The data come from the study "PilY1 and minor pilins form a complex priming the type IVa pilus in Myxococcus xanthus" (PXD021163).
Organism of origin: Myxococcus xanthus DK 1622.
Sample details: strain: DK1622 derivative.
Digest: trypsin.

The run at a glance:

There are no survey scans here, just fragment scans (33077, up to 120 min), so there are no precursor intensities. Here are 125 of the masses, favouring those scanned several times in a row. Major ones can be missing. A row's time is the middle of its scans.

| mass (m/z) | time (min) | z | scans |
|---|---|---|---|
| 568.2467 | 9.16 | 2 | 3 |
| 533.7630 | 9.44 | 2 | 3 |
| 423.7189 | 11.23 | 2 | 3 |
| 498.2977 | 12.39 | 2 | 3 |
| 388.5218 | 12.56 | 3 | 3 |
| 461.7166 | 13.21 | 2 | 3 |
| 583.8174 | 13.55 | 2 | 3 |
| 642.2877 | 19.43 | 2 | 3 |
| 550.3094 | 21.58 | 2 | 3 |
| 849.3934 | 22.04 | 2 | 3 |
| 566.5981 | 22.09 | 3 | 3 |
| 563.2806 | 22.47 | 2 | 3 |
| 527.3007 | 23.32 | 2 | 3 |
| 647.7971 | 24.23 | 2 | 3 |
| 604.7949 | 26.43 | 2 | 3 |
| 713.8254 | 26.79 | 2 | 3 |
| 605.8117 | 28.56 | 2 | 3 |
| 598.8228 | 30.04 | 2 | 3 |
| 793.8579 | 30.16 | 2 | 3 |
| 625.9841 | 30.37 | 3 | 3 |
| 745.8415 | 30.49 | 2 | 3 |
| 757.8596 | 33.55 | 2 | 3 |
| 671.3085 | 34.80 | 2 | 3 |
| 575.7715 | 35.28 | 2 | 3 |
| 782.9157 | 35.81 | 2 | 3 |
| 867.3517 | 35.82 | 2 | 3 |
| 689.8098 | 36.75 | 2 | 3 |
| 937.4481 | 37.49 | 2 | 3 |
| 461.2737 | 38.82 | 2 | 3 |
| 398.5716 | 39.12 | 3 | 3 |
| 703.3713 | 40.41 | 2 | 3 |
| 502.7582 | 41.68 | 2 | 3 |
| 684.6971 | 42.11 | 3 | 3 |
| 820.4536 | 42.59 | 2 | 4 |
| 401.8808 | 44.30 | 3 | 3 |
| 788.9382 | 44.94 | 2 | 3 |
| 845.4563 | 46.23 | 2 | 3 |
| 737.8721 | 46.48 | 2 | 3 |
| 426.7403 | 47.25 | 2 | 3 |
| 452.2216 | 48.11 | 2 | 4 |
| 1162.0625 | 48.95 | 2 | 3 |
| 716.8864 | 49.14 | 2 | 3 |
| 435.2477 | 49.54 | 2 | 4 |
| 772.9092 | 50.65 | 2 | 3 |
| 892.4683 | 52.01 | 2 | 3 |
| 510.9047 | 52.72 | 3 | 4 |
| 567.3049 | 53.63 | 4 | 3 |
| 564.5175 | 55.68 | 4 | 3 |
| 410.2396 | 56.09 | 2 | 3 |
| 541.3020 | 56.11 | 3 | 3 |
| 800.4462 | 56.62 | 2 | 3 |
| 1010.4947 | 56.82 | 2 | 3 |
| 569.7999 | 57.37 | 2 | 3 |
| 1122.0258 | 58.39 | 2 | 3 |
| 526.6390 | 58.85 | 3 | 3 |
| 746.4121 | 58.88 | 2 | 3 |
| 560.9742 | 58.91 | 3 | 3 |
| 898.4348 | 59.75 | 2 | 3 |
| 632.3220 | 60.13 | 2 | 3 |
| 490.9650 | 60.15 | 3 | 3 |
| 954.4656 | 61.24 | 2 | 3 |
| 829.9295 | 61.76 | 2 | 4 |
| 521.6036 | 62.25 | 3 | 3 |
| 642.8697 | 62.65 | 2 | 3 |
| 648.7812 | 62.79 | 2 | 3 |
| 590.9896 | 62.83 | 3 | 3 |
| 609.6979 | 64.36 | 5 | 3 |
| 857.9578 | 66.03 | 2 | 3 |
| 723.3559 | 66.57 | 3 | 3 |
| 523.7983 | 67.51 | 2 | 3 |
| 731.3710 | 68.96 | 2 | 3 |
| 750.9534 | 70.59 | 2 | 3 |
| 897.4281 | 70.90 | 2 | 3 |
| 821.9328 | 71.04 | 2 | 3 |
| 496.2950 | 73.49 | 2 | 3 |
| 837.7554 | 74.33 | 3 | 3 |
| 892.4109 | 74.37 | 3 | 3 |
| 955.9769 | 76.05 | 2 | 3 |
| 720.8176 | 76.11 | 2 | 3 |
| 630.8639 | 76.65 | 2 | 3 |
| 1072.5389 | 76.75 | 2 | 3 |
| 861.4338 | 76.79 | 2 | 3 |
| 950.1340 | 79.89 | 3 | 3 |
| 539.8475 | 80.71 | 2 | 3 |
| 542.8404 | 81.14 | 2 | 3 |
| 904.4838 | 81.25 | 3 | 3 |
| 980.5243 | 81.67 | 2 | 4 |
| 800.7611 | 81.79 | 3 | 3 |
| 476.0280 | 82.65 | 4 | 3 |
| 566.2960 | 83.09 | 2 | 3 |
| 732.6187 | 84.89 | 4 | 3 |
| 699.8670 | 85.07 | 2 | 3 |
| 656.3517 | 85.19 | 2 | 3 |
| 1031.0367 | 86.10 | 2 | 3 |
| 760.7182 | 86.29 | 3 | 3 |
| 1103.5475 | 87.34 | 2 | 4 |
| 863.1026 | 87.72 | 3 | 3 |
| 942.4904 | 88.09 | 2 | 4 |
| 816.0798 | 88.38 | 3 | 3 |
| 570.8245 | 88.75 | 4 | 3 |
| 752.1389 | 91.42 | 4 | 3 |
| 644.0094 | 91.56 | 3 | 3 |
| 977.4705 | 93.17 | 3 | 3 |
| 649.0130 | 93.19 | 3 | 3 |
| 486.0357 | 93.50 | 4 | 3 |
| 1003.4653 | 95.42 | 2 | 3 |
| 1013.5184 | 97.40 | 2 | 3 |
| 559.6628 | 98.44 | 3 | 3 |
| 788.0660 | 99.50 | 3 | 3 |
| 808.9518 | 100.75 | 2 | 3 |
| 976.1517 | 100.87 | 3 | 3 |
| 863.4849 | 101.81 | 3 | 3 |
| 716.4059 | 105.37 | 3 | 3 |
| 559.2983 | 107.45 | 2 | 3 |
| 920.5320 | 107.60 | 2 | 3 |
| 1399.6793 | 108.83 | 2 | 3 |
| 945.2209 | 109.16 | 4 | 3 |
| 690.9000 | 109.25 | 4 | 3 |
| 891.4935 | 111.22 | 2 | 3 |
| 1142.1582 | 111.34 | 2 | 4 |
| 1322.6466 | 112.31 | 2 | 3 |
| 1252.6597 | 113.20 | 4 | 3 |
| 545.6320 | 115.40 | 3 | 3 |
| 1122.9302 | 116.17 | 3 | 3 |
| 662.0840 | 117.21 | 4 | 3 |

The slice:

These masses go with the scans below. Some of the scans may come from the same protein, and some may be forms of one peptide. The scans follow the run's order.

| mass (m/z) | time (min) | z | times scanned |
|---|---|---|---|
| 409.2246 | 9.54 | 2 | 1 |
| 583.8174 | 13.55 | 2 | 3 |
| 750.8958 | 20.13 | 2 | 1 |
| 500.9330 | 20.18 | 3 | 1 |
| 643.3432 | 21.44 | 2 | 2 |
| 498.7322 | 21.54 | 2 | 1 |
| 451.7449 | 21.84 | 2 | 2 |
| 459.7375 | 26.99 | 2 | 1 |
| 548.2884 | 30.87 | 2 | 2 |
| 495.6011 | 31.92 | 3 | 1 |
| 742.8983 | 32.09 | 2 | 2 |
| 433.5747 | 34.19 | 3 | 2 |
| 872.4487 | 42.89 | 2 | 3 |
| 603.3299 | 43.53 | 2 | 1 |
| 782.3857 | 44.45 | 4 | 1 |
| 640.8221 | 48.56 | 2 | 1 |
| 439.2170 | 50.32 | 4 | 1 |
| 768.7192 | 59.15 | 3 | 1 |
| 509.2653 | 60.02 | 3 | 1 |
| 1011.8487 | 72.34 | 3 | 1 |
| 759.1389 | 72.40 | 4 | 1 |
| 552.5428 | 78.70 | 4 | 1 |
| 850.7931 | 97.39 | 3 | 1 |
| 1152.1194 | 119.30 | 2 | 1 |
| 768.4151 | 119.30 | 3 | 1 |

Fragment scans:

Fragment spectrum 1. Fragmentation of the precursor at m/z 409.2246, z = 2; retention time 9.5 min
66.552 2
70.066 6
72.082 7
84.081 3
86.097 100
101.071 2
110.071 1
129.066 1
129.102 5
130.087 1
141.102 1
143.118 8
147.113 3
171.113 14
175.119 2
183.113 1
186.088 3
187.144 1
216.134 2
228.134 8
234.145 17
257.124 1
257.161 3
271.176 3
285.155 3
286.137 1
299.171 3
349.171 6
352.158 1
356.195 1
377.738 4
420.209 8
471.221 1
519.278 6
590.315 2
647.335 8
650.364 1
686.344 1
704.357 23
Annotation: {"immonium L/I": 86.097, "y8": 704.357, "y2": 234.145, "b2": 171.113, "y7": 647.335, "a2": 143.118, "y4": 420.209, "b3": 228.134, "immonium V": 72.082, "y3": 349.171, "y5": 519.278, "y1-H2O": 129.102, "y1": 147.113, "a4": 271.176, "immonium K-NH3": 84.081, "GGAV internal": 285.155, "GGA internal": 186.088, "b4": 299.171, "y6": 590.315, "GA-CO internal": 101.071, "y2-H2O": 216.134, "y8-H2O": 686.344, "VAD internal": 286.137, "y1-NH3": 130.087, "GA internal": 129.066}
Match: LGGAVADSK [99%]
Source protein: DSBA-like thioredoxin domain protein (MXAN_3206, Q1D7G6)

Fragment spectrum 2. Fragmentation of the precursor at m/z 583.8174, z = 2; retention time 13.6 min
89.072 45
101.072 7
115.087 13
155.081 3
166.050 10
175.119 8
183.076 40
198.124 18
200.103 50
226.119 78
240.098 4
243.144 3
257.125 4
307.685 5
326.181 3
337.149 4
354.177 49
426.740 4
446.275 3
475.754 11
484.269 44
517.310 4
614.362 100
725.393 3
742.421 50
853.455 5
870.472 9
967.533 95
Annotation: {"y6": 614.362, "y9": 967.533, "QP internal": 226.119, "b2": 200.103, "y7": 742.421, "QPQ internal": 354.177, "y9++": 484.269, "b2-NH3": 183.076, "QP-CO internal": 198.124, "y9-NH3++": 475.754, "y8": 870.472, "y1": 175.119, "immonium Q": 101.072, "y6++": 307.685, "y8-NH3": 853.455, "QQ internal": 257.125, "y5": 517.310, "y8-H2O++": 426.740, "y4": 446.275, "y7-NH3": 725.393}
Match: AQPQQPAATVR [99%]
Source protein: DSBA-like thioredoxin domain protein (MXAN_3206, Q1D7G6)

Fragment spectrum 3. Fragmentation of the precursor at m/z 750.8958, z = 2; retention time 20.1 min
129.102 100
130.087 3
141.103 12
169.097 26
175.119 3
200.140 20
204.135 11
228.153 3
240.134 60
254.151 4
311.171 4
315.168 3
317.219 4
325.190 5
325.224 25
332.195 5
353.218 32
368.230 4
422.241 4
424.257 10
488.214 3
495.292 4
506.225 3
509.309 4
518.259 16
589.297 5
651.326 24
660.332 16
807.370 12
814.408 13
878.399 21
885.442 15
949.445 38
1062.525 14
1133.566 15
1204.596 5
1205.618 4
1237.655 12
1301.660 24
Annotation: {"y1-H2O": 129.102, "PAA internal": 240.134, "y10": 949.445, "PAAI internal": 353.218, "PA internal": 169.097, "y14": 1301.660, "y14++": 651.326, "y9": 878.399, "b2": 200.140, "y5": 518.259, "y7": 660.332, "y12": 1133.566, "y10-CH4SO": 885.442, "y11": 1062.525, "y9-CH4SO": 814.408, "y14-CH4SO": 1237.655, "y8": 807.370, "PA-CO internal": 141.103, "y2": 204.135, "PAAIA internal": 424.257, "y6": 589.297, "y13": 1204.596, "y3": 332.195, "b5-NH3": 422.241, "PAAIAA internal": 495.292, "b4": 368.230, "y1-NH3": 130.087, "y3-NH3": 315.168}
Match: AKPAAIAAM[Oxidation]AAGEQGK [99%]
Source protein: DSBA-like thioredoxin domain protein (MXAN_3206, Q1D7G6)

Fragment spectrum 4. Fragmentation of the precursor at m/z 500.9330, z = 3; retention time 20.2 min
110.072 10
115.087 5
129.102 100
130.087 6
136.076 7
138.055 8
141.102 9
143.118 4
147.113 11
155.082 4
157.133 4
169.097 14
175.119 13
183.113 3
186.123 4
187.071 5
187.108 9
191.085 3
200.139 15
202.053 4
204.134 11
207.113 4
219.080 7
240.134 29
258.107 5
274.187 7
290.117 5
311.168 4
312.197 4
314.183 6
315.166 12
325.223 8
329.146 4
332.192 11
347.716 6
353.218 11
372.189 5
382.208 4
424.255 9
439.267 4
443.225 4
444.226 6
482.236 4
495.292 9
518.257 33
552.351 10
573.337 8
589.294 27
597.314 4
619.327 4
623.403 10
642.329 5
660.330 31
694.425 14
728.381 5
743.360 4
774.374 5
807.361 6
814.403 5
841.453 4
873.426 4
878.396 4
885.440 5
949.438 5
The same neutral mass as scan 3, in a different charge state and at about the same time. Recurring here: that scan's y2, y3, y5, y6, y7, y8, y9 and y10.
Annotation: {"y1-H2O": 129.102, "y5": 518.257, "y7": 660.330, "PAA internal": 240.134, "y6": 589.294, "b2": 200.139, "b8": 694.425, "y3-NH3": 315.166, "PAAI internal": 353.218, "y1": 147.113, "y3": 332.192, "y2": 204.134, "b6": 552.351, "y2-NH3": 187.108, "PAAIA internal": 424.255, "PAAIAA internal": 495.292, "y3-H2O": 314.183, "y1-NH3": 130.087, "y8": 807.361, "b8++": 347.716, "y9-CH4SO": 814.403, "AAM[Oxidation] internal": 290.117, "AGE internal": 258.107, "y10-CH4SO": 885.440, "y10": 949.438, "y9": 878.396, "b5": 439.267, "y2-H2O": 186.123, "b9": 841.453, "AAGE internal": 329.146, "b7++": 312.197, "y4-H2O": 443.225, "b2-NH3": 183.113}
Match: AKPAAIAAM[Oxidation]AAGEQGK [99%]
Source protein: DSBA-like thioredoxin domain protein (MXAN_3206, Q1D7G6)

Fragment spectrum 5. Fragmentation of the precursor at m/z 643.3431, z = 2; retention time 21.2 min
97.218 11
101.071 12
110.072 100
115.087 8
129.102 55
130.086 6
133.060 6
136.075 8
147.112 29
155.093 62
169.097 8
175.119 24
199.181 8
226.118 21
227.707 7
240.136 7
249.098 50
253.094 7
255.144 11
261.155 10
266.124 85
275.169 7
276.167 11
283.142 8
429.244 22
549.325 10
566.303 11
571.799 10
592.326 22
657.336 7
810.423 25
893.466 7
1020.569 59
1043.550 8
Annotation: {"immonium H": 110.072, "b2": 266.124, "y9": 1020.569, "y1-H2O": 129.102, "b2-NH3": 249.098, "y1": 147.112, "y7": 810.423, "PLPFH internal": 592.326, "y4": 429.244, "QP internal": 226.118, "immonium Q": 101.071, "y5": 566.303, "PNA internal": 283.142, "y1-NH3": 130.086}
Match: HQPLPFHPNAK [99%]
Source protein: DSBA-like thioredoxin domain protein (MXAN_3206, Q1D7G6)

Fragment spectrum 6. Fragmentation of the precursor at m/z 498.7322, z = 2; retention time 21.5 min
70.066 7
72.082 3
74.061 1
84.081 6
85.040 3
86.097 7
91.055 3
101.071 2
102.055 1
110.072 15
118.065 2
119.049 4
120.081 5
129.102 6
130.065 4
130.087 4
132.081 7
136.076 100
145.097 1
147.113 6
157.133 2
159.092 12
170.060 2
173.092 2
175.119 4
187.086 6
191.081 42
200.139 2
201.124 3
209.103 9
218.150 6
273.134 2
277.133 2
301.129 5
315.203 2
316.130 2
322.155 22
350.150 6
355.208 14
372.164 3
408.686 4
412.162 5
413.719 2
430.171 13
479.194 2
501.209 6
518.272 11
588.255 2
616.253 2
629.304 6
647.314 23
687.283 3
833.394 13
Annotation: {"immonium Y": 136.076, "y5": 647.314, "a2": 322.155, "immonium H": 110.072, "y3": 355.208, "y6": 833.394, "EYH internal": 430.171, "immonium W": 159.092, "y4": 518.272, "HA internal": 209.103, "immonium K-NH3": 84.081, "y2": 218.150, "b2": 350.150, "y5-H2O": 629.304, "y1-H2O": 129.102, "y1": 147.113, "EYHA internal": 501.209, "EYH-H2O internal": 412.162, "YH internal": 301.129, "y6-NH3++": 408.686, "y1-NH3": 130.087, "y2-NH3": 201.124, "YHA internal": 372.164, "WEYH internal": 616.253, "WE internal": 316.130, "b3": 479.194, "YH-CO internal": 273.134, "y2-H2O": 200.139, "immonium E": 102.055}
Match: YWEYHAK [99%]
Source protein: DSBA-like thioredoxin domain protein (MXAN_3206, Q1D7G6)

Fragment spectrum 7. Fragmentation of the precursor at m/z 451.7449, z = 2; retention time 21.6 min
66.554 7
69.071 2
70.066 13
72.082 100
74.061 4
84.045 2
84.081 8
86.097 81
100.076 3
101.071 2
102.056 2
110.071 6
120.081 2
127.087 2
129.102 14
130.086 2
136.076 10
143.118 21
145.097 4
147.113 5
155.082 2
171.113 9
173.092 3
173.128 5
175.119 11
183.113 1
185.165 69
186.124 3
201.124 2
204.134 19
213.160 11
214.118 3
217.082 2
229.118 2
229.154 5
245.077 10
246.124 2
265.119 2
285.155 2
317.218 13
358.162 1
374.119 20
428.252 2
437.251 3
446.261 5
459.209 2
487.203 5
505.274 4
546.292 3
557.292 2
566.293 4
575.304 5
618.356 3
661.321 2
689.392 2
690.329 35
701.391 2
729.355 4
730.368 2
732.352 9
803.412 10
Annotation: {"immonium V": 72.082, "immonium L/I": 86.097, "a2": 185.165, "y6": 690.329, "IG-CO internal": 143.118, "DEE internal": 374.119, "y2": 204.134, "y1-H2O": 129.102, "y3": 317.218, "b2": 213.160, "DE internal": 245.077, "y7": 803.412, "IG internal": 171.113, "immonium K-NH3": 84.081, "y1": 147.113, "IDEE internal": 487.203, "y5": 575.304, "y4": 446.261, "y2-H2O": 186.124, "immonium E": 102.056, "ID internal": 229.118, "y4-H2O": 428.252, "ID-CO internal": 201.124, "y1-NH3": 130.086, "DE-CO internal": 217.082, "y5-H2O": 557.292, "immonium E-H2O": 84.045, "IDE internal": 358.162}
Match: VIDEEIGK [99%]
Source protein: DSBA-like thioredoxin domain protein (MXAN_3206, Q1D7G6)

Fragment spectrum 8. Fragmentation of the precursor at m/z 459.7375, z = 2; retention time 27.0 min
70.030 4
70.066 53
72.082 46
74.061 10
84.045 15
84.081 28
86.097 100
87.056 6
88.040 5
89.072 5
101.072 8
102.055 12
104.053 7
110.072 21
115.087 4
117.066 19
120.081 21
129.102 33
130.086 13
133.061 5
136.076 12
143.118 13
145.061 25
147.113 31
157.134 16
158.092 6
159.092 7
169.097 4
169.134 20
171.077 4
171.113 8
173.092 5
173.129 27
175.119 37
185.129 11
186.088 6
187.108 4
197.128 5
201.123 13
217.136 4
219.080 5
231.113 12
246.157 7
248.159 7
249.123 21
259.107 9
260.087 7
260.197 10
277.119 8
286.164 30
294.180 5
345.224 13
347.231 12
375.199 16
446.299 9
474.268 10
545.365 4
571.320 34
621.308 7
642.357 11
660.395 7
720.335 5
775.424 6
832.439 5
Annotation: {"immonium P": 70.066, "immonium V": 72.082, "y1": 175.119, "y5": 571.320, "y5++": 286.164, "immonium F": 120.081, "a2": 249.123, "y3": 375.199, "immonium E-H2O": 84.045, "a1": 102.055, "y6": 642.357, "y4": 474.268, "b2-H2O": 259.107, "b2": 277.119, "y1-NH3": 158.092}
Match: EFAPVAER [99%]
Source protein: Lipoprotein (MXAN_0186, Q1DFV4)

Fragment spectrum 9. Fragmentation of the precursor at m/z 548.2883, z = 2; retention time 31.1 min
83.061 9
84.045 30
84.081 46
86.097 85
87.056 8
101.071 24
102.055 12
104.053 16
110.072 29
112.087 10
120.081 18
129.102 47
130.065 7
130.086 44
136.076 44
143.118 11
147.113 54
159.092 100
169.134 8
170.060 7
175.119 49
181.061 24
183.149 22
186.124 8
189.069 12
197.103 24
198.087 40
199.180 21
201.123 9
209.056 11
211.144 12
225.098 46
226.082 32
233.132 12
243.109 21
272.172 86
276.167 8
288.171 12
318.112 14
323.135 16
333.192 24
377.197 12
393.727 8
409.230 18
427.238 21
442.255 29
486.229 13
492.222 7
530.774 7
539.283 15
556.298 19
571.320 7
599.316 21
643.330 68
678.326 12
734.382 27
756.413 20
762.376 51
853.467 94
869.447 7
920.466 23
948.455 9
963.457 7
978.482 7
Annotation: {"y7": 853.467, "y2": 272.172, "immonium L/I": 86.097, "y5": 643.330, "y1": 175.119, "b2-H2O": 225.098, "b2-NH3": 226.082, "immonium Q-NH3": 84.045, "immonium H": 110.072, "a1": 101.071, "PL-CO internal": 183.149, "y7++": 427.238, "b2": 243.109, "y6": 756.413, "y4": 556.298, "y3": 409.230, "immonium F": 120.081, "b3-NH3": 323.135, "parent-H2O++": 539.283, "PL internal": 211.144, "immonium R-NH3": 112.087, "LS internal": 201.123, "immonium N": 87.056}
Match: QNPLSFHPR [99%]
Source protein: DSBA-like thioredoxin domain protein (MXAN_3206, Q1D7G6)

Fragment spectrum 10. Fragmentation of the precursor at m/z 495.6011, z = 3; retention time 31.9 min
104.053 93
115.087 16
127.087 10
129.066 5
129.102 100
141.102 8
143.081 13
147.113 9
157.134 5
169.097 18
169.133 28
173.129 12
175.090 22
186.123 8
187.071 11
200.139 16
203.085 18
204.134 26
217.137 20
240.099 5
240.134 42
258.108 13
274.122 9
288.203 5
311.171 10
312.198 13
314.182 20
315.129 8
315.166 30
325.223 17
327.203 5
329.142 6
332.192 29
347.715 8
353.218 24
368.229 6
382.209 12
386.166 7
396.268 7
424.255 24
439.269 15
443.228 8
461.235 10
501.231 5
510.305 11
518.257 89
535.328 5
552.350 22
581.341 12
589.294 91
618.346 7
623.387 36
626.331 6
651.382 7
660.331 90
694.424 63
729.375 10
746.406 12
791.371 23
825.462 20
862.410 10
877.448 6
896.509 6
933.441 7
Against scan 3, this peptide measures about 16.00 Da lighter. Recurring here: scan 3's b2, b4, y2, y3, y5, y6 and y7. Shifted by that mass: that scan's y8 to 791.371, y9 to 862.410, y10 to 933.441.
Annotation: {"y1-H2O": 129.102, "immonium M": 104.053, "y6": 589.294, "y7": 660.331, "y5": 518.257, "b8": 694.424, "PAA internal": 240.134, "b7": 623.387, "y3-NH3": 315.166, "y3": 332.192, "y2": 204.134, "PAAI internal": 353.218, "PAAIA internal": 424.255, "y8": 791.371, "AM-CO internal": 175.090, "b6": 552.350, "b9": 825.462, "y3-H2O": 314.182, "PA internal": 169.097, "AM internal": 203.085, "b2": 200.139, "AA-CO internal": 115.087, "b5": 439.269, "AA internal": 143.081, "EQ internal": 258.108, "b7++": 312.198, "GE internal": 187.071, "y4": 461.235, "y9": 862.410, "AAM internal": 274.122, "y1": 147.113, "GEQ internal": 315.129, "y4-H2O": 443.228, "PA-CO internal": 141.102, "y2-H2O": 186.123, "b8++": 347.715, "y10": 933.441, "AGEQ internal": 386.166, "b10": 896.509, "b4": 368.229, "AG internal": 129.066, "EQ-H2O internal": 240.099, "b6-NH3": 535.328, "AAIA internal": 327.203, "y5-NH3": 501.231}
Match: AKPAAIAAMAAGEQGK [99%]
Source protein: DSBA-like thioredoxin domain protein (MXAN_3206, Q1D7G6)

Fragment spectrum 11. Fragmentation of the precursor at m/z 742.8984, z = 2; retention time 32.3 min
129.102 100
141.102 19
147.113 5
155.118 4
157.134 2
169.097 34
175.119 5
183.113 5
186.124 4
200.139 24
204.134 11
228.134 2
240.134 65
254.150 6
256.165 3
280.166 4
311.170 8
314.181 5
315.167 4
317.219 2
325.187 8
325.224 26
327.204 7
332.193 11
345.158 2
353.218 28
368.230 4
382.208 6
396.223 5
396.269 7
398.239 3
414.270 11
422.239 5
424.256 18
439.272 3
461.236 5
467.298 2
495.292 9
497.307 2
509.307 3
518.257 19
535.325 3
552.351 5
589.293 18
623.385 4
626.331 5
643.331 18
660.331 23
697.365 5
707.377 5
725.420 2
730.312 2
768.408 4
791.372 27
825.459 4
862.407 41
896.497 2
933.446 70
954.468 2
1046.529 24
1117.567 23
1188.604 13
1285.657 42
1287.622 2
The same neutral mass as scan 10, at another charge and at about the same time. The peaks in common include that scan's y3, y4, y5, y6, y7, y8, y9 and y10.
Annotation: {"y1-H2O": 129.102, "y10": 933.446, "PAA internal": 240.134, "y14": 1285.657, "y9": 862.407, "PA internal": 169.097, "PAAI internal": 353.218, "y8": 791.372, "b2": 200.139, "y11": 1046.529, "y7": 660.331, "y12": 1117.567, "y5": 518.257, "PA-CO internal": 141.102, "PAAIA internal": 424.256, "y6": 589.293, "y14++": 643.331, "y13": 1188.604, "y3": 332.193, "y2": 204.134, "PAAIAA internal": 495.292, "AAIA internal": 327.204, "b6": 552.351, "y15++": 707.377, "b2-NH3": 183.113, "b5-NH3": 422.239, "y4": 461.236, "y1": 147.113, "y3-H2O": 314.181, "y3-NH3": 315.167, "b4": 368.230, "b7": 623.385, "b9": 825.459, "y2-H2O": 186.124, "b3-NH3": 280.166, "b6-NH3": 535.325, "AAI internal": 256.165, "b10": 896.497, "AAMA internal": 345.158}
Match: AKPAAIAAMAAGEQGK [99%]
Source protein: DSBA-like thioredoxin domain protein (MXAN_3206, Q1D7G6)

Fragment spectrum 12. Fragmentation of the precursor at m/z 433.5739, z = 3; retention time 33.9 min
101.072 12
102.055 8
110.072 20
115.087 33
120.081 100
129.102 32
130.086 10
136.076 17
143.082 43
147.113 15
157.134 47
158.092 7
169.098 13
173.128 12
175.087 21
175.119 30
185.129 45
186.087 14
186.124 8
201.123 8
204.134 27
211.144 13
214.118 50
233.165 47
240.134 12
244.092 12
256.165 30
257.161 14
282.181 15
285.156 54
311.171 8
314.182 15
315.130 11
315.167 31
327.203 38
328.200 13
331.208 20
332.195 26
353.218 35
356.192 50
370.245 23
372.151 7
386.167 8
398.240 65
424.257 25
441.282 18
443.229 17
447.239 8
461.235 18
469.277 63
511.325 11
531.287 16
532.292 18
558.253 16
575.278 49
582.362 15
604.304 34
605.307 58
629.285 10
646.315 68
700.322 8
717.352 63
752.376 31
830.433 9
Annotation: {"y6": 646.315, "b5": 398.240, "y7": 717.352, "b6": 469.277, "AAAA internal": 285.156, "AAA internal": 214.118, "y5": 575.278, "a2": 157.134, "b2": 185.129, "b4": 327.203, "y1-H2O": 129.102, "y3-NH3": 315.167, "b3": 256.165, "y2": 204.134, "y3": 332.195, "a5": 370.245, "y4": 461.235, "a6": 441.282, "y4-H2O": 443.229, "y5-NH3": 558.253, "y1": 147.113, "y3-H2O": 314.182, "b7": 582.362, "immonium Q": 101.072, "ANE internal": 315.130, "y6-NH3": 629.285, "y1-NH3": 130.086, "y8": 830.433, "AANE internal": 386.167, "y7-NH3": 700.322, "immonium E": 102.055, "y2-H2O": 186.124, "NEQ internal": 372.151}
Match: LAAAAALAANEQGK [99%]
Source protein: DSBA-like thioredoxin domain protein (MXAN_3206, Q1D7G6)

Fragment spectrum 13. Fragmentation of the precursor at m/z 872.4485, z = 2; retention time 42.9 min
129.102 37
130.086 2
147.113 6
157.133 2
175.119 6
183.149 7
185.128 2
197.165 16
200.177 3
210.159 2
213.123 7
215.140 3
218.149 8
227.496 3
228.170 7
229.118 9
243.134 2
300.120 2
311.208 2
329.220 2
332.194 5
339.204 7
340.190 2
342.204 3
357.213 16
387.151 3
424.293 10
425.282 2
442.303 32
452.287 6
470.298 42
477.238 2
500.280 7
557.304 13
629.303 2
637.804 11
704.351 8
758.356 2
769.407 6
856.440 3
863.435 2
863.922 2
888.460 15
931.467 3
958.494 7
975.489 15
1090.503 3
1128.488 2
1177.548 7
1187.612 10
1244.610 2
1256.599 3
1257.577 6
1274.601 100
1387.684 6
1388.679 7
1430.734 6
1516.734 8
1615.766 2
Annotation: {"y13": 1274.601, "b4": 470.298, "y1-H2O": 129.102, "a4": 442.303, "b3": 357.213, "y9": 888.460, "y10": 975.489, "y6": 557.304, "y13++": 637.804, "VE internal": 229.118, "y2": 218.149, "y15": 1516.734, "b2": 228.170, "y5": 500.280, "y14 iso1": 1388.679, "b3-H2O": 339.204, "y12": 1177.548, "y14": 1387.684, "b7": 769.407, "y13-NH3": 1257.577, "y1": 147.113, "b4-H2O": 452.287, "y3": 332.194, "y13-H2O": 1256.599, "b8": 856.440, "PSDS internal": 387.151, "y11": 1090.503, "a2": 200.177, "EI-CO internal": 215.140, "VEI internal": 342.204, "b3-NH3": 340.190, "y1-NH3": 130.086, "b12": 1244.610, "EI internal": 243.134, "b2-H2O": 210.159, "parent-H2O++": 863.435, "a3": 329.220, "PSD internal": 300.120}
Match: KVEIPSDSPSFGPANAK [99%]
Source protein: DSBA-like thioredoxin domain protein (MXAN_3206, Q1D7G6)

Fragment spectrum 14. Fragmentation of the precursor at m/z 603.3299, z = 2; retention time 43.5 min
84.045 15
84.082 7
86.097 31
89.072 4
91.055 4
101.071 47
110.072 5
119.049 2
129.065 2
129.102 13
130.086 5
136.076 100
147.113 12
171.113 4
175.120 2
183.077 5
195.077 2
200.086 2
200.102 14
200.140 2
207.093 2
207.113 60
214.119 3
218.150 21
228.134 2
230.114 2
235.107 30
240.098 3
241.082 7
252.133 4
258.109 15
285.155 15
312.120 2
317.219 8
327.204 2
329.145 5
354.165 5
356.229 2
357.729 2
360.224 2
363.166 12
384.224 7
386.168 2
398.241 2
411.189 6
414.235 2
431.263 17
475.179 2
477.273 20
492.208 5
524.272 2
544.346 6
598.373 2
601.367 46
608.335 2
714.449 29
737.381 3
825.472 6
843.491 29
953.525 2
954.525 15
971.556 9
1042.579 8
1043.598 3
Annotation: {"immonium Y": 136.076, "a2": 207.113, "immonium Q": 101.071, "y6": 601.367, "immonium L/I": 86.097, "b2": 235.107, "y8": 843.491, "y7": 714.449, "y2": 218.150, "y9-H2O++": 477.273, "y4": 431.263, "y9-NH3": 954.525, "QE internal": 258.109, "GLN internal": 285.155, "immonium E-H2O": 84.045, "AQ internal": 200.102, "y1-H2O": 129.102, "y1": 147.113, "b3": 363.166, "y9": 971.556, "y10": 1042.579, "y3": 317.219, "GLNV internal": 384.224, "immonium K-NH3": 84.082, "y5": 544.346, "b4": 492.208, "y1-NH3": 130.086, "AQE internal": 329.145, "LG internal": 171.113, "NV internal": 214.119, "QE-H2O internal": 240.098, "LN internal": 228.134, "y2-H2O": 200.140, "LGLN internal": 398.241, "QE-CO internal": 230.114, "y4-NH3": 414.235, "LNV internal": 327.204, "y7++": 357.729, "b4-NH3": 475.179}
Match: YAQELGLNVAK [99%]
Source protein: DSBA-like thioredoxin domain protein (MXAN_3206, Q1D7G6)

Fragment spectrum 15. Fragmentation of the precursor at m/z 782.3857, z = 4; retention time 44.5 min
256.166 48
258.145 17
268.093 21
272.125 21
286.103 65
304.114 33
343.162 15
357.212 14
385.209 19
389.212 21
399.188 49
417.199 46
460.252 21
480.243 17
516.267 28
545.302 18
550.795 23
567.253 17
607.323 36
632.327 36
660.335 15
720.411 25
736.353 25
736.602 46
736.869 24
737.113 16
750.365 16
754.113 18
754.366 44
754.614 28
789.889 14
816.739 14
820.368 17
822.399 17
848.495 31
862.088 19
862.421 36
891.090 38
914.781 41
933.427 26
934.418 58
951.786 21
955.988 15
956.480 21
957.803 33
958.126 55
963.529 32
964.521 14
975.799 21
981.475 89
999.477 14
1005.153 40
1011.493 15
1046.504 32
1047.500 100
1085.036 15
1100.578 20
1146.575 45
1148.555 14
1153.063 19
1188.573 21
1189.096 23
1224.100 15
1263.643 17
Annotation: {"y25+++": 981.475, "b3": 256.166, "y25++++ iso1": 736.602, "y26++++ iso1": 754.366, "y23+++": 914.781, "y26+++": 1005.153, "y22+++": 891.090, "y21+++ iso1": 862.421, "y10++": 632.327, "y5": 607.323, "y24+++": 957.803, "y8": 963.529, "y7": 848.495, "y26++++ iso2": 754.614, "y25++++": 736.353, "y6": 720.411, "y9++": 550.795, "y4": 460.252, "y19++": 1188.573, "y3": 389.212, "AAE internal": 272.125, "y9": 1100.578, "y21+++": 862.088, "b4": 385.209, "y18++": 1153.063, "y26++++": 754.113, "y2-NH3": 258.145, "b10++": 480.243, "b9": 822.399, "y10": 1263.643, "AAEA internal": 343.162, "y20++": 1224.100, "y16-NH3++": 1011.493, "y15++": 955.988, "y12++": 789.889, "a4": 357.212}
Match: LAAEASHAAHEQGKFWEYHDKLFANQK [99%]
Source protein: DSBA-like thioredoxin domain protein (MXAN_3206, Q1D7G6)
Looks chimeric with: DSTLVINC[Carbamidomethyl]NAEVAR (2+, m/z 781.39): b3 304.114, b4 417.199, b5 516.267, y5 545.302, y8 933.427, y9 1046.504

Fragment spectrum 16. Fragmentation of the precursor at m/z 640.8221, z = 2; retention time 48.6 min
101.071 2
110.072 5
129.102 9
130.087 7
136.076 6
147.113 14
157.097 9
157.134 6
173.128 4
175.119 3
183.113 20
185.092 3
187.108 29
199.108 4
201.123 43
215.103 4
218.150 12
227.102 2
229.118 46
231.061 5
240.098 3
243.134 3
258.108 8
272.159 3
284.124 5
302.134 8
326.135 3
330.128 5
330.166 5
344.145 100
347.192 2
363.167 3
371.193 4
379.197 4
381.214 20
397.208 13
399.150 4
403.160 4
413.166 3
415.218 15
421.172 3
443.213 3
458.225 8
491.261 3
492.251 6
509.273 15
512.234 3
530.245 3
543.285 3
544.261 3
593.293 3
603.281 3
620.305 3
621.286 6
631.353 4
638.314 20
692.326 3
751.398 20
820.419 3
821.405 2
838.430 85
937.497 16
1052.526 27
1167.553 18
Annotation: {"b3": 344.145, "y7": 838.430, "b2": 229.118, "a2": 201.123, "VS internal": 187.108, "y9": 1052.526, "y6": 751.398, "y5": 638.314, "y3": 381.214, "y10": 1167.553, "y8": 937.497, "a4": 415.218, "y4": 509.273, "y1": 147.113, "y2": 218.150, "y1-H2O": 129.102, "SLEQ internal": 458.225, "EQ internal": 258.108, "DVS internal": 302.134, "y1-NH3": 130.087, "immonium Y": 136.076, "y5-NH3": 621.286, "SLE internal": 330.166, "DD internal": 231.061, "DVS-H2O internal": 284.124, "DDV internal": 330.128, "DV internal": 215.103, "LEQ internal": 371.193, "EQY-H2O internal": 403.160, "y4-H2O": 491.261, "b3-H2O": 326.135, "y5-H2O": 620.305, "y7-H2O": 820.419, "QYA internal": 363.167, "EQ-H2O internal": 240.098, "b5-H2O": 512.234, "b4": 443.213, "b5": 530.245, "EQY internal": 421.172, "LE internal": 243.134, "y7-NH3": 821.405, "immonium Q": 101.071}
Match: LDDVSLEQYAK [99%]
Source protein: DSBA-like thioredoxin domain protein (MXAN_3206, Q1D7G6)

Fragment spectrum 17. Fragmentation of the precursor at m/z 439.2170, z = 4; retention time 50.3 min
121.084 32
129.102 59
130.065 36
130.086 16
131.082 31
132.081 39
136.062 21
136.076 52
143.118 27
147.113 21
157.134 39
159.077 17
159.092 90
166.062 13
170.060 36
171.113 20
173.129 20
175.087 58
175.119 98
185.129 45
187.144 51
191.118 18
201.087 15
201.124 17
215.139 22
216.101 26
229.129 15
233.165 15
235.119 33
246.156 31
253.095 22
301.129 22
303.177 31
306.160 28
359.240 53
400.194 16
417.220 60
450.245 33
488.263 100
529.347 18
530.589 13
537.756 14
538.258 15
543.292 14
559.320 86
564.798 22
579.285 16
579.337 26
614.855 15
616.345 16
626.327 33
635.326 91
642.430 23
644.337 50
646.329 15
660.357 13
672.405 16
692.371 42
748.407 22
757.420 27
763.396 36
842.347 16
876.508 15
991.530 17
Annotation: {"y1": 175.119, "y5": 635.326, "immonium W": 159.092, "y3": 417.220, "immonium Y": 136.076, "y2": 303.177, "a2": 306.160, "y9++": 564.798, "y6": 748.407, "y8": 991.530, "y3-NH3": 400.194, "y10++": 646.329, "y7": 876.508}
Match: FWEYHDKLFANQR [99%]
Source protein: DSBA-like thioredoxin domain protein (MXAN_3206, Q1D7G6)

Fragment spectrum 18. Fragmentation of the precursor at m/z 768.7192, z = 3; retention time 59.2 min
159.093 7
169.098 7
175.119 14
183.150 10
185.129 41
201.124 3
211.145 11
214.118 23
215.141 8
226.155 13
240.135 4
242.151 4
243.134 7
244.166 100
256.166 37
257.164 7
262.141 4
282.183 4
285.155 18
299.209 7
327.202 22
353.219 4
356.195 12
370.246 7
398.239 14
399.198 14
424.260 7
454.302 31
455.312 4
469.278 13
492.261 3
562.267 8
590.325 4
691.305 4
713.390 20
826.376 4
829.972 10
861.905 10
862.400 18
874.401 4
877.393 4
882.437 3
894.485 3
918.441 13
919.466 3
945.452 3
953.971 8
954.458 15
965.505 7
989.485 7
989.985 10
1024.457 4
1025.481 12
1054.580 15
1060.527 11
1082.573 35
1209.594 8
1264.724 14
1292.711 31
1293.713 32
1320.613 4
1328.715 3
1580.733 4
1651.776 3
Against scan 12, this peptide measures about 1005.44 Da heavier. The peaks in common include that scan's b2, b3, b4, b5 and b6. Moved by the same mass: scan 12's y5 to 1580.733 (y12 here), y6 to 1651.776 (y13 here).
Annotation: {"b2": 185.129, "b3": 256.166, "AAA internal": 214.118, "b4": 327.202, "y14++ iso1": 862.400, "AAAA internal": 285.155, "b5": 398.239, "y3": 399.198, "b6": 469.278, "y15++": 918.441, "y19++": 1060.527, "y17++ iso1": 989.985, "y14++": 861.905, "y4": 562.267, "y16++": 953.971, "a5": 370.246, "y17++": 989.485, "immonium W": 159.093, "a4": 299.209, "y6": 877.393, "y7": 1024.457, "y13++": 826.376, "y10-NH3": 1320.613, "y5": 691.305, "y2": 262.141, "y12": 1580.733, "y13": 1651.776, "y16-NH3++": 945.452}
Match: LAAAAALAANEQGKFWEYHDK [99%]
Source protein: DSBA-like thioredoxin domain protein (MXAN_3206, Q1D7G6)

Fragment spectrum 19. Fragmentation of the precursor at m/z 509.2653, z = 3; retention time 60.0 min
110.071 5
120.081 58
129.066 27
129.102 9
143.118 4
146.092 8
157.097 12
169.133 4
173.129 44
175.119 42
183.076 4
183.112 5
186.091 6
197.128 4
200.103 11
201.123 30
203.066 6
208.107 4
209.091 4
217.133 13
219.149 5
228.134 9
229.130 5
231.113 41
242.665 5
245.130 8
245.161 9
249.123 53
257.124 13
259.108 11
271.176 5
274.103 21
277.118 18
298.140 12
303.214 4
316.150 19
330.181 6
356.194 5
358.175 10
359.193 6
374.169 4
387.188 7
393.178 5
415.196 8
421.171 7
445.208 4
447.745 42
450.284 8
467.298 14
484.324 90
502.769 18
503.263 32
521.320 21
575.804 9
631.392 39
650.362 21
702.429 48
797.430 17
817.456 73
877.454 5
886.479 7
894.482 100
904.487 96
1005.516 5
Annotation: {"y7": 894.482, "immonium F": 120.081, "a2": 249.123, "y7++": 447.745, "y1": 175.119, "parent-H2O+++": 503.263, "y4": 521.320, "y5": 650.362, "y8-H2O++": 502.769, "b2": 277.118, "y6": 797.430, "GAQ internal": 257.124, "y3-NH3++": 217.133, "b2-H2O": 259.108, "b3-H2O": 358.175, "y10++": 575.804, "VGA internal": 228.134, "b4-H2O": 415.196, "y3": 450.284, "y8-NH3": 1005.516, "VGAQ internal": 356.194, "y7-NH3": 877.454, "PFEA internal": 445.208, "y2": 303.214, "PFE internal": 374.169}
Match: EFVGAQPFEAFKR [99%]
Source protein: DSBA-like thioredoxin domain protein (MXAN_3206, Q1D7G6)

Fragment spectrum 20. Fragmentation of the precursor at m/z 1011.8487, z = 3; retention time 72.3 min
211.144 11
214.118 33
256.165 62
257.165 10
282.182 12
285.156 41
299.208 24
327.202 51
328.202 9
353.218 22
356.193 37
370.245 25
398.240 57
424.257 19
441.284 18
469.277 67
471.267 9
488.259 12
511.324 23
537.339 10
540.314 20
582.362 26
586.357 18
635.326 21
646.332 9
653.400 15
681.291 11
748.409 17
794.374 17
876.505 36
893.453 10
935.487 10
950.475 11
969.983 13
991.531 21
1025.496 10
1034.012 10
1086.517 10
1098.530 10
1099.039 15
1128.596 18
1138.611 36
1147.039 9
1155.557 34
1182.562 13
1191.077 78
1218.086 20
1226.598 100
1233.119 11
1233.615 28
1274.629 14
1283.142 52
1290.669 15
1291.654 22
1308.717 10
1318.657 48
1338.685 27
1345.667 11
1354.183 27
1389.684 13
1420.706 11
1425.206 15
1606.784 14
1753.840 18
Relative to scan 18, the neutral mass is about 729.39 Da heavier. Recurring here: that scan's b3, b4, b5 and b6. Moved by the same mass: scan 18's y2 to 991.531 (y8 here), y3 to 1128.596 (y9 here), y4 to 1291.654 (y10 here), y5 to 1420.706 (y11 here), y6 to 1606.784 (y12 here).
Annotation: {"y20++": 1226.598, "y19++": 1191.077, "b6": 469.277, "b3": 256.165, "b5": 398.240, "y21++": 1283.142, "b4": 327.202, "y22++": 1318.657, "AAAA internal": 285.156, "y7": 876.505, "y18++": 1155.557, "AAA internal": 214.118, "y23++": 1354.183, "b7": 582.362, "a5": 370.245, "a4": 299.208, "y10": 1291.654, "y8": 991.531, "y5": 635.326, "y20-NH3++": 1218.086, "a6": 441.284, "y9": 1128.596, "y13": 1753.840, "y6": 748.409, "y17++ iso1": 1099.039, "b8": 653.400, "y25++": 1425.206, "y10-NH3": 1274.629, "y12": 1606.784, "y19-NH3++": 1182.562, "y24++": 1389.684, "y15++": 969.983, "y4": 488.259, "y25+++": 950.475, "y11": 1420.706, "y23-NH3++": 1345.667, "y16++": 1034.012, "y17++": 1098.530, "y16-NH3++": 1025.496, "y18-NH3++": 1147.039, "y10++": 646.332}
Match: LAAAAALAANEQGKFWEYHDKLFANQR [99%]
Source protein: DSBA-like thioredoxin domain protein (MXAN_3206, Q1D7G6)

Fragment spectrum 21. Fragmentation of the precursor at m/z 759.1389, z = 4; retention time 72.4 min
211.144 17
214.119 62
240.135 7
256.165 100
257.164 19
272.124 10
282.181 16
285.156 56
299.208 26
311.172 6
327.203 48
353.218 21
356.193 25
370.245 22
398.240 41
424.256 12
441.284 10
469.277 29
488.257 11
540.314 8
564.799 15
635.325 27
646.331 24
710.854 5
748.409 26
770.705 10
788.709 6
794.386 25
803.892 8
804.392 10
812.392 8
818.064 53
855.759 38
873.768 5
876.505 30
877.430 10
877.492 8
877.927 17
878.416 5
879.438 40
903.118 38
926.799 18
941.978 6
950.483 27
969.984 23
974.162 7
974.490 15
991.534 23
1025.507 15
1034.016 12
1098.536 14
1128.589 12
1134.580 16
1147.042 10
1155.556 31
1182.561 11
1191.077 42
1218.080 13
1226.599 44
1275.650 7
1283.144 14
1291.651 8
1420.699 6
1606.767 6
Same neutral mass as scan 20, at another charge and at about the same time. Recurring here: that scan's y15++, y16++, y17++, y18++, y19++, y20++, y21++ and y25+++.
Annotation: {"b3": 256.165, "AAA internal": 214.119, "AAAA internal": 285.156, "y20+++": 818.064, "b4": 327.203, "y20++": 1226.599, "y19++": 1191.077, "b5": 398.240, "y22+++": 879.438, "y23+++": 903.118, "y21+++": 855.759, "y18++": 1155.556, "y7": 876.505, "b6": 469.277, "y5": 635.325, "y25+++": 950.483, "a4": 299.208, "y6": 748.409, "y19+++": 794.386, "y10++": 646.331, "y8": 991.534, "y15++": 969.984, "a5": 370.245, "y24+++": 926.799, "y13++ iso1": 877.927, "y26+++ iso1": 974.490, "y9++": 564.799, "y16-NH3++": 1025.507, "y17++": 1098.536, "y21++": 1283.144, "y20-NH3++": 1218.080, "y16++": 1034.016, "y9": 1128.589, "y4": 488.257, "y19-NH3++": 1182.561, "y12++ iso1": 804.392, "y18-NH3++": 1147.042, "y13++": 877.430, "a6": 441.284, "y18+++": 770.705, "y12++": 803.892, "y10": 1291.651, "y26+++": 974.162, "y12": 1606.767, "y11": 1420.699, "y11++": 710.854}
Match: LAAAAALAANEQGKFWEYHDKLFANQR [99%]
Source protein: DSBA-like thioredoxin domain protein (MXAN_3206, Q1D7G6)

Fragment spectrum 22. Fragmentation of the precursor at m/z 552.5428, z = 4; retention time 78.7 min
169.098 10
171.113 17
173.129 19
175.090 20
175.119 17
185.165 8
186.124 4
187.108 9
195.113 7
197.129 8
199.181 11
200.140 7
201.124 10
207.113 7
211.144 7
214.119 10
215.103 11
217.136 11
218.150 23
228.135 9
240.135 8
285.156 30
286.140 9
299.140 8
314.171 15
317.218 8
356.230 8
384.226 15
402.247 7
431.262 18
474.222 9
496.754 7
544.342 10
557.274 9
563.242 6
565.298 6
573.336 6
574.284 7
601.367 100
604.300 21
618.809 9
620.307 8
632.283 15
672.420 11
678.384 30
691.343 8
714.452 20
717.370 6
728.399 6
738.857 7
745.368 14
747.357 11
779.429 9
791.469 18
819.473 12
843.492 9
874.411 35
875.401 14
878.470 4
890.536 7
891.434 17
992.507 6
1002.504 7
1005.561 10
Relative to scan 14, the neutral mass is about 1001.50 Da heavier. Shared peaks include scan 14's y2, y3, y4, y5, y6, y7 and y8.
Annotation: {"y6": 601.367, "b8": 874.411, "GLN internal": 285.156, "y2": 218.150, "a2": 175.090, "y7": 714.452, "y4": 431.262, "LG internal": 171.113, "GLNV internal": 384.226, "b6": 632.283, "b7": 745.368, "b13++": 747.357, "y2-NH3": 201.124, "y5": 544.342, "NV internal": 214.119, "b11++": 618.809, "y8": 843.492, "LN internal": 228.135, "y14-H2O++": 779.429, "y3": 317.218, "b10-H2O++": 574.284, "b9": 1002.504, "y2-H2O": 200.140, "a7": 717.370, "NV-CO internal": 186.124}
Match: AMDRASLEKYAQELGLNVAK [99%]
Source protein: DSBA-like thioredoxin domain protein (MXAN_3206, Q1D7G6)

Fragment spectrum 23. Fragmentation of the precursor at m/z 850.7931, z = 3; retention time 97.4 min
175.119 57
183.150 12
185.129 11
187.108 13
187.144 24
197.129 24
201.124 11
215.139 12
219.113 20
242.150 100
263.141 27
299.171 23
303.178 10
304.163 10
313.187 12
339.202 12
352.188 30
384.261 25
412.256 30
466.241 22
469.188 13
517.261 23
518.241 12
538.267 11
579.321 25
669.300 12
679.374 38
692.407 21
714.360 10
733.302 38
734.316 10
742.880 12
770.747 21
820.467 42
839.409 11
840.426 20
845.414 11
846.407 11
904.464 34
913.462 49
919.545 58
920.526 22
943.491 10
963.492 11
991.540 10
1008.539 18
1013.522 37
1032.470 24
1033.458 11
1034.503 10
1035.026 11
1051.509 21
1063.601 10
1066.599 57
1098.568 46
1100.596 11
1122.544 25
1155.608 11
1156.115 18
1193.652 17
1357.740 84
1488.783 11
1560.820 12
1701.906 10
Annotation: {"b3": 242.150, "y12": 1357.740, "y8": 919.545, "y1": 175.119, "y9": 1066.599, "y16++": 913.462, "y20++": 1098.568, "y7": 820.467, "y12++": 679.374, "y18++": 1013.522, "y16-H2O++": 904.464, "b5": 412.256, "a5": 384.261, "y5": 579.321, "IT-CO internal": 187.144, "IT-H2O internal": 197.129, "y4": 466.241, "y6": 692.407, "HEAM internal": 469.188, "b15++": 742.880, "IT internal": 215.139, "y13": 1488.783, "TV internal": 201.124, "y3": 303.178}
Match: AGLLGITVHEAMPGHFVQLLYGAR [99%]
Source protein: Lipoprotein (MXAN_0186, Q1DFV4)

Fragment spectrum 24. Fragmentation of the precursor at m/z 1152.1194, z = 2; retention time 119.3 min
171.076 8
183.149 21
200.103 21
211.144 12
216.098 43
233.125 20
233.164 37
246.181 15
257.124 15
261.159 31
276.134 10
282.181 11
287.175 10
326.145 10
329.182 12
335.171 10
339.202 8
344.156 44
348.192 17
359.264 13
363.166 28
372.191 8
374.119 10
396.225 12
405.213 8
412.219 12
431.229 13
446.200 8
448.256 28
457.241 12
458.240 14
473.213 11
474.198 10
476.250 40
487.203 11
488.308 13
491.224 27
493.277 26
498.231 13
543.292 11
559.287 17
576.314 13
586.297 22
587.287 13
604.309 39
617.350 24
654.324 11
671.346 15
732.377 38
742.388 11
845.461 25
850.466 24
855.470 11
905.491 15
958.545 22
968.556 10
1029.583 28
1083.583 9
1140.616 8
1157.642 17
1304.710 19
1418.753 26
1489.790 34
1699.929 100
Annotation: {"y15": 1699.929, "SGAQ internal": 344.156, "SGA internal": 216.098, "b5": 476.250, "b6": 604.309, "y6": 732.377, "a2": 233.164, "y13": 1489.790, "b2": 261.159, "a5": 448.256, "y9": 1029.583, "y12": 1418.753, "y7": 845.461, "y5": 617.350, "y15++": 850.466, "b6-H2O": 586.297, "y8": 958.545, "AQ internal": 200.103, "PI-CO internal": 183.149, "y11": 1304.710, "b3": 348.192, "y10": 1157.642, "y16-H2O++": 905.491, "GAQ internal": 257.124, "y2": 246.181, "PIANFQ internal": 671.346, "b5-H2O": 458.240, "a6": 576.314, "y4": 488.308, "b6-NH3": 587.287, "y3": 359.264, "PI internal": 211.144, "LSGA internal": 329.182, "PIAN internal": 396.225, "IDEE internal": 487.203, "PIA internal": 282.181, "PIANF internal": 543.292, "DEE internal": 374.119, "FQ internal": 276.134, "y10-NH3": 1140.616, "QPI internal": 339.202, "b4": 405.213}
Match: FLSGAQPIANFQALIDEELVK [99%]
Source protein: DSBA-like thioredoxin domain protein (MXAN_3206, Q1D7G6)

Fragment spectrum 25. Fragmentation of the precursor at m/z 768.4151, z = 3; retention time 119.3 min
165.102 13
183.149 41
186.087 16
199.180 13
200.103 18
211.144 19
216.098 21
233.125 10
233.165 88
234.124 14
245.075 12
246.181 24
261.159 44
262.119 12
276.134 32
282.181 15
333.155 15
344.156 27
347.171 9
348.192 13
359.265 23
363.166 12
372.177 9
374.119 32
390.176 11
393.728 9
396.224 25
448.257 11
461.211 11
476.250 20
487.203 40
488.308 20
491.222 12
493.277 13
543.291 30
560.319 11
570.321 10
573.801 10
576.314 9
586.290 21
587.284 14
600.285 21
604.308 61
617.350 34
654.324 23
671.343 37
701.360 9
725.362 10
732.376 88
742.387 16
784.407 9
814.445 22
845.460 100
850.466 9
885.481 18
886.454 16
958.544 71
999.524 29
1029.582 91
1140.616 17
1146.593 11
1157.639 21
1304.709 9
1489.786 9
Same neutral mass as scan 24, in a different charge state and at about the same time. The peaks in common include scan 24's y6, y7, y8, y9, y10, y11, y13 and y15++.
Annotation: {"y7": 845.460, "y9": 1029.582, "y6": 732.376, "a2": 233.165, "y8": 958.544, "b6": 604.308, "b2": 261.159, "PI-CO internal": 183.149, "IDEE internal": 487.203, "y5": 617.350, "FQ internal": 276.134, "DEE internal": 374.119, "PIANF internal": 543.291, "b10": 999.524, "SGAQ internal": 344.156, "PIAN internal": 396.224, "y2": 246.181, "y3": 359.265, "b8": 814.445, "SGA internal": 216.098, "y10": 1157.639, "b5": 476.250, "y4": 488.308, "PI internal": 211.144, "AQ internal": 200.103, "b9": 885.481, "y10-NH3": 1140.616, "AN internal": 186.087, "PIA internal": 282.181, "ANF internal": 333.155, "NF-CO internal": 234.124, "b6-NH3": 587.284, "b3": 348.192, "DE internal": 245.075, "NF internal": 262.119, "ANFQ internal": 461.211, "b11": 1146.593, "a5": 448.257, "NFQ internal": 390.176, "y10-H2O++": 570.321, "FQA internal": 347.171, "b7": 701.360, "y11": 1304.709, "EEL internal": 372.177, "y13": 1489.786, "y15++": 850.466, "a6": 576.314}
Match: FLSGAQPIANFQALIDEELVK [99%]
Source protein: DSBA-like thioredoxin domain protein (MXAN_3206, Q1D7G6)

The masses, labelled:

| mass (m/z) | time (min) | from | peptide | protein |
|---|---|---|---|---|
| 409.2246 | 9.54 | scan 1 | LGGAVADSK | DSBA-like thioredoxin domain protein (Q1D7G6) |
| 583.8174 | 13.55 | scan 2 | AQPQQPAATVR | DSBA-like thioredoxin domain protein (Q1D7G6) |
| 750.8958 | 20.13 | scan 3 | AKPAAIAAM[Oxidation]AAGEQGK | DSBA-like thioredoxin domain protein (Q1D7G6) |
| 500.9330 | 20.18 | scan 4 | AKPAAIAAM[Oxidation]AAGEQGK | DSBA-like thioredoxin domain protein (Q1D7G6) |
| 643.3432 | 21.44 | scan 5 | HQPLPFHPNAK | DSBA-like thioredoxin domain protein (Q1D7G6) |
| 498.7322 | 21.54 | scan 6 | YWEYHAK | DSBA-like thioredoxin domain protein (Q1D7G6) |
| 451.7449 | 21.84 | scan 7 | VIDEEIGK | DSBA-like thioredoxin domain protein (Q1D7G6) |
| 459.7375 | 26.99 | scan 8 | EFAPVAER | Lipoprotein (Q1DFV4) |
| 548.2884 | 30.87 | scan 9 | QNPLSFHPR | DSBA-like thioredoxin domain protein (Q1D7G6) |
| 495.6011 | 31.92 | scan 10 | AKPAAIAAMAAGEQGK | DSBA-like thioredoxin domain protein (Q1D7G6) |
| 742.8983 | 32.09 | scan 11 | AKPAAIAAMAAGEQGK | DSBA-like thioredoxin domain protein (Q1D7G6) |
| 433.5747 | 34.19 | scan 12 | LAAAAALAANEQGK | DSBA-like thioredoxin domain protein (Q1D7G6) |
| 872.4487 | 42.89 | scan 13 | KVEIPSDSPSFGPANAK | DSBA-like thioredoxin domain protein (Q1D7G6) |
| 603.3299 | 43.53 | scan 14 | YAQELGLNVAK | DSBA-like thioredoxin domain protein (Q1D7G6) |
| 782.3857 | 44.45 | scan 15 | LAAEASHAAHEQGKFWEYHDKLFANQK | DSBA-like thioredoxin domain protein (Q1D7G6) |
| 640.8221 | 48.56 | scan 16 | LDDVSLEQYAK | DSBA-like thioredoxin domain protein (Q1D7G6) |
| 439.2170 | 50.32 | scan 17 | FWEYHDKLFANQR | DSBA-like thioredoxin domain protein (Q1D7G6) |
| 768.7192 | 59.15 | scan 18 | LAAAAALAANEQGKFWEYHDK | DSBA-like thioredoxin domain protein (Q1D7G6) |
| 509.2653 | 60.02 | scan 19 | EFVGAQPFEAFKR | DSBA-like thioredoxin domain protein (Q1D7G6) |
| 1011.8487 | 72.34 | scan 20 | LAAAAALAANEQGKFWEYHDKLFANQR | DSBA-like thioredoxin domain protein (Q1D7G6) |
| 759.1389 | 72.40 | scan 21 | LAAAAALAANEQGKFWEYHDKLFANQR | DSBA-like thioredoxin domain protein (Q1D7G6) |
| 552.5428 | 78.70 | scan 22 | AMDRASLEKYAQELGLNVAK | DSBA-like thioredoxin domain protein (Q1D7G6) |
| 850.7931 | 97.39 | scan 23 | AGLLGITVHEAMPGHFVQLLYGAR | Lipoprotein (Q1DFV4) |
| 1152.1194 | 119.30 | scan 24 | FLSGAQPIANFQALIDEELVK | DSBA-like thioredoxin domain protein (Q1D7G6) |
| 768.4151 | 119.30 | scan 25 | FLSGAQPIANFQALIDEELVK | DSBA-like thioredoxin domain protein (Q1D7G6) |

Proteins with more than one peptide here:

- Scans 1, 2, 3, 4, 5, 6, 7, 9, 10, 11, 12, 13, 14, 15, 16, 17, 18, 19, 20, 21, 22, 24 and 25: 18 peptides of DSBA-like thioredoxin domain protein (MXAN_3206, Q1D7G6). These scans cover residues 5-36, 44-54, 100-120, 150-177, 215-272, 310-330, 438-464 and 543-551 of its 551 residues.
- Scans 8 and 23: 2 peptides of Lipoprotein (MXAN_0186, Q1DFV4). These scans cover residues 204-211 and 462-485 of its 643 residues.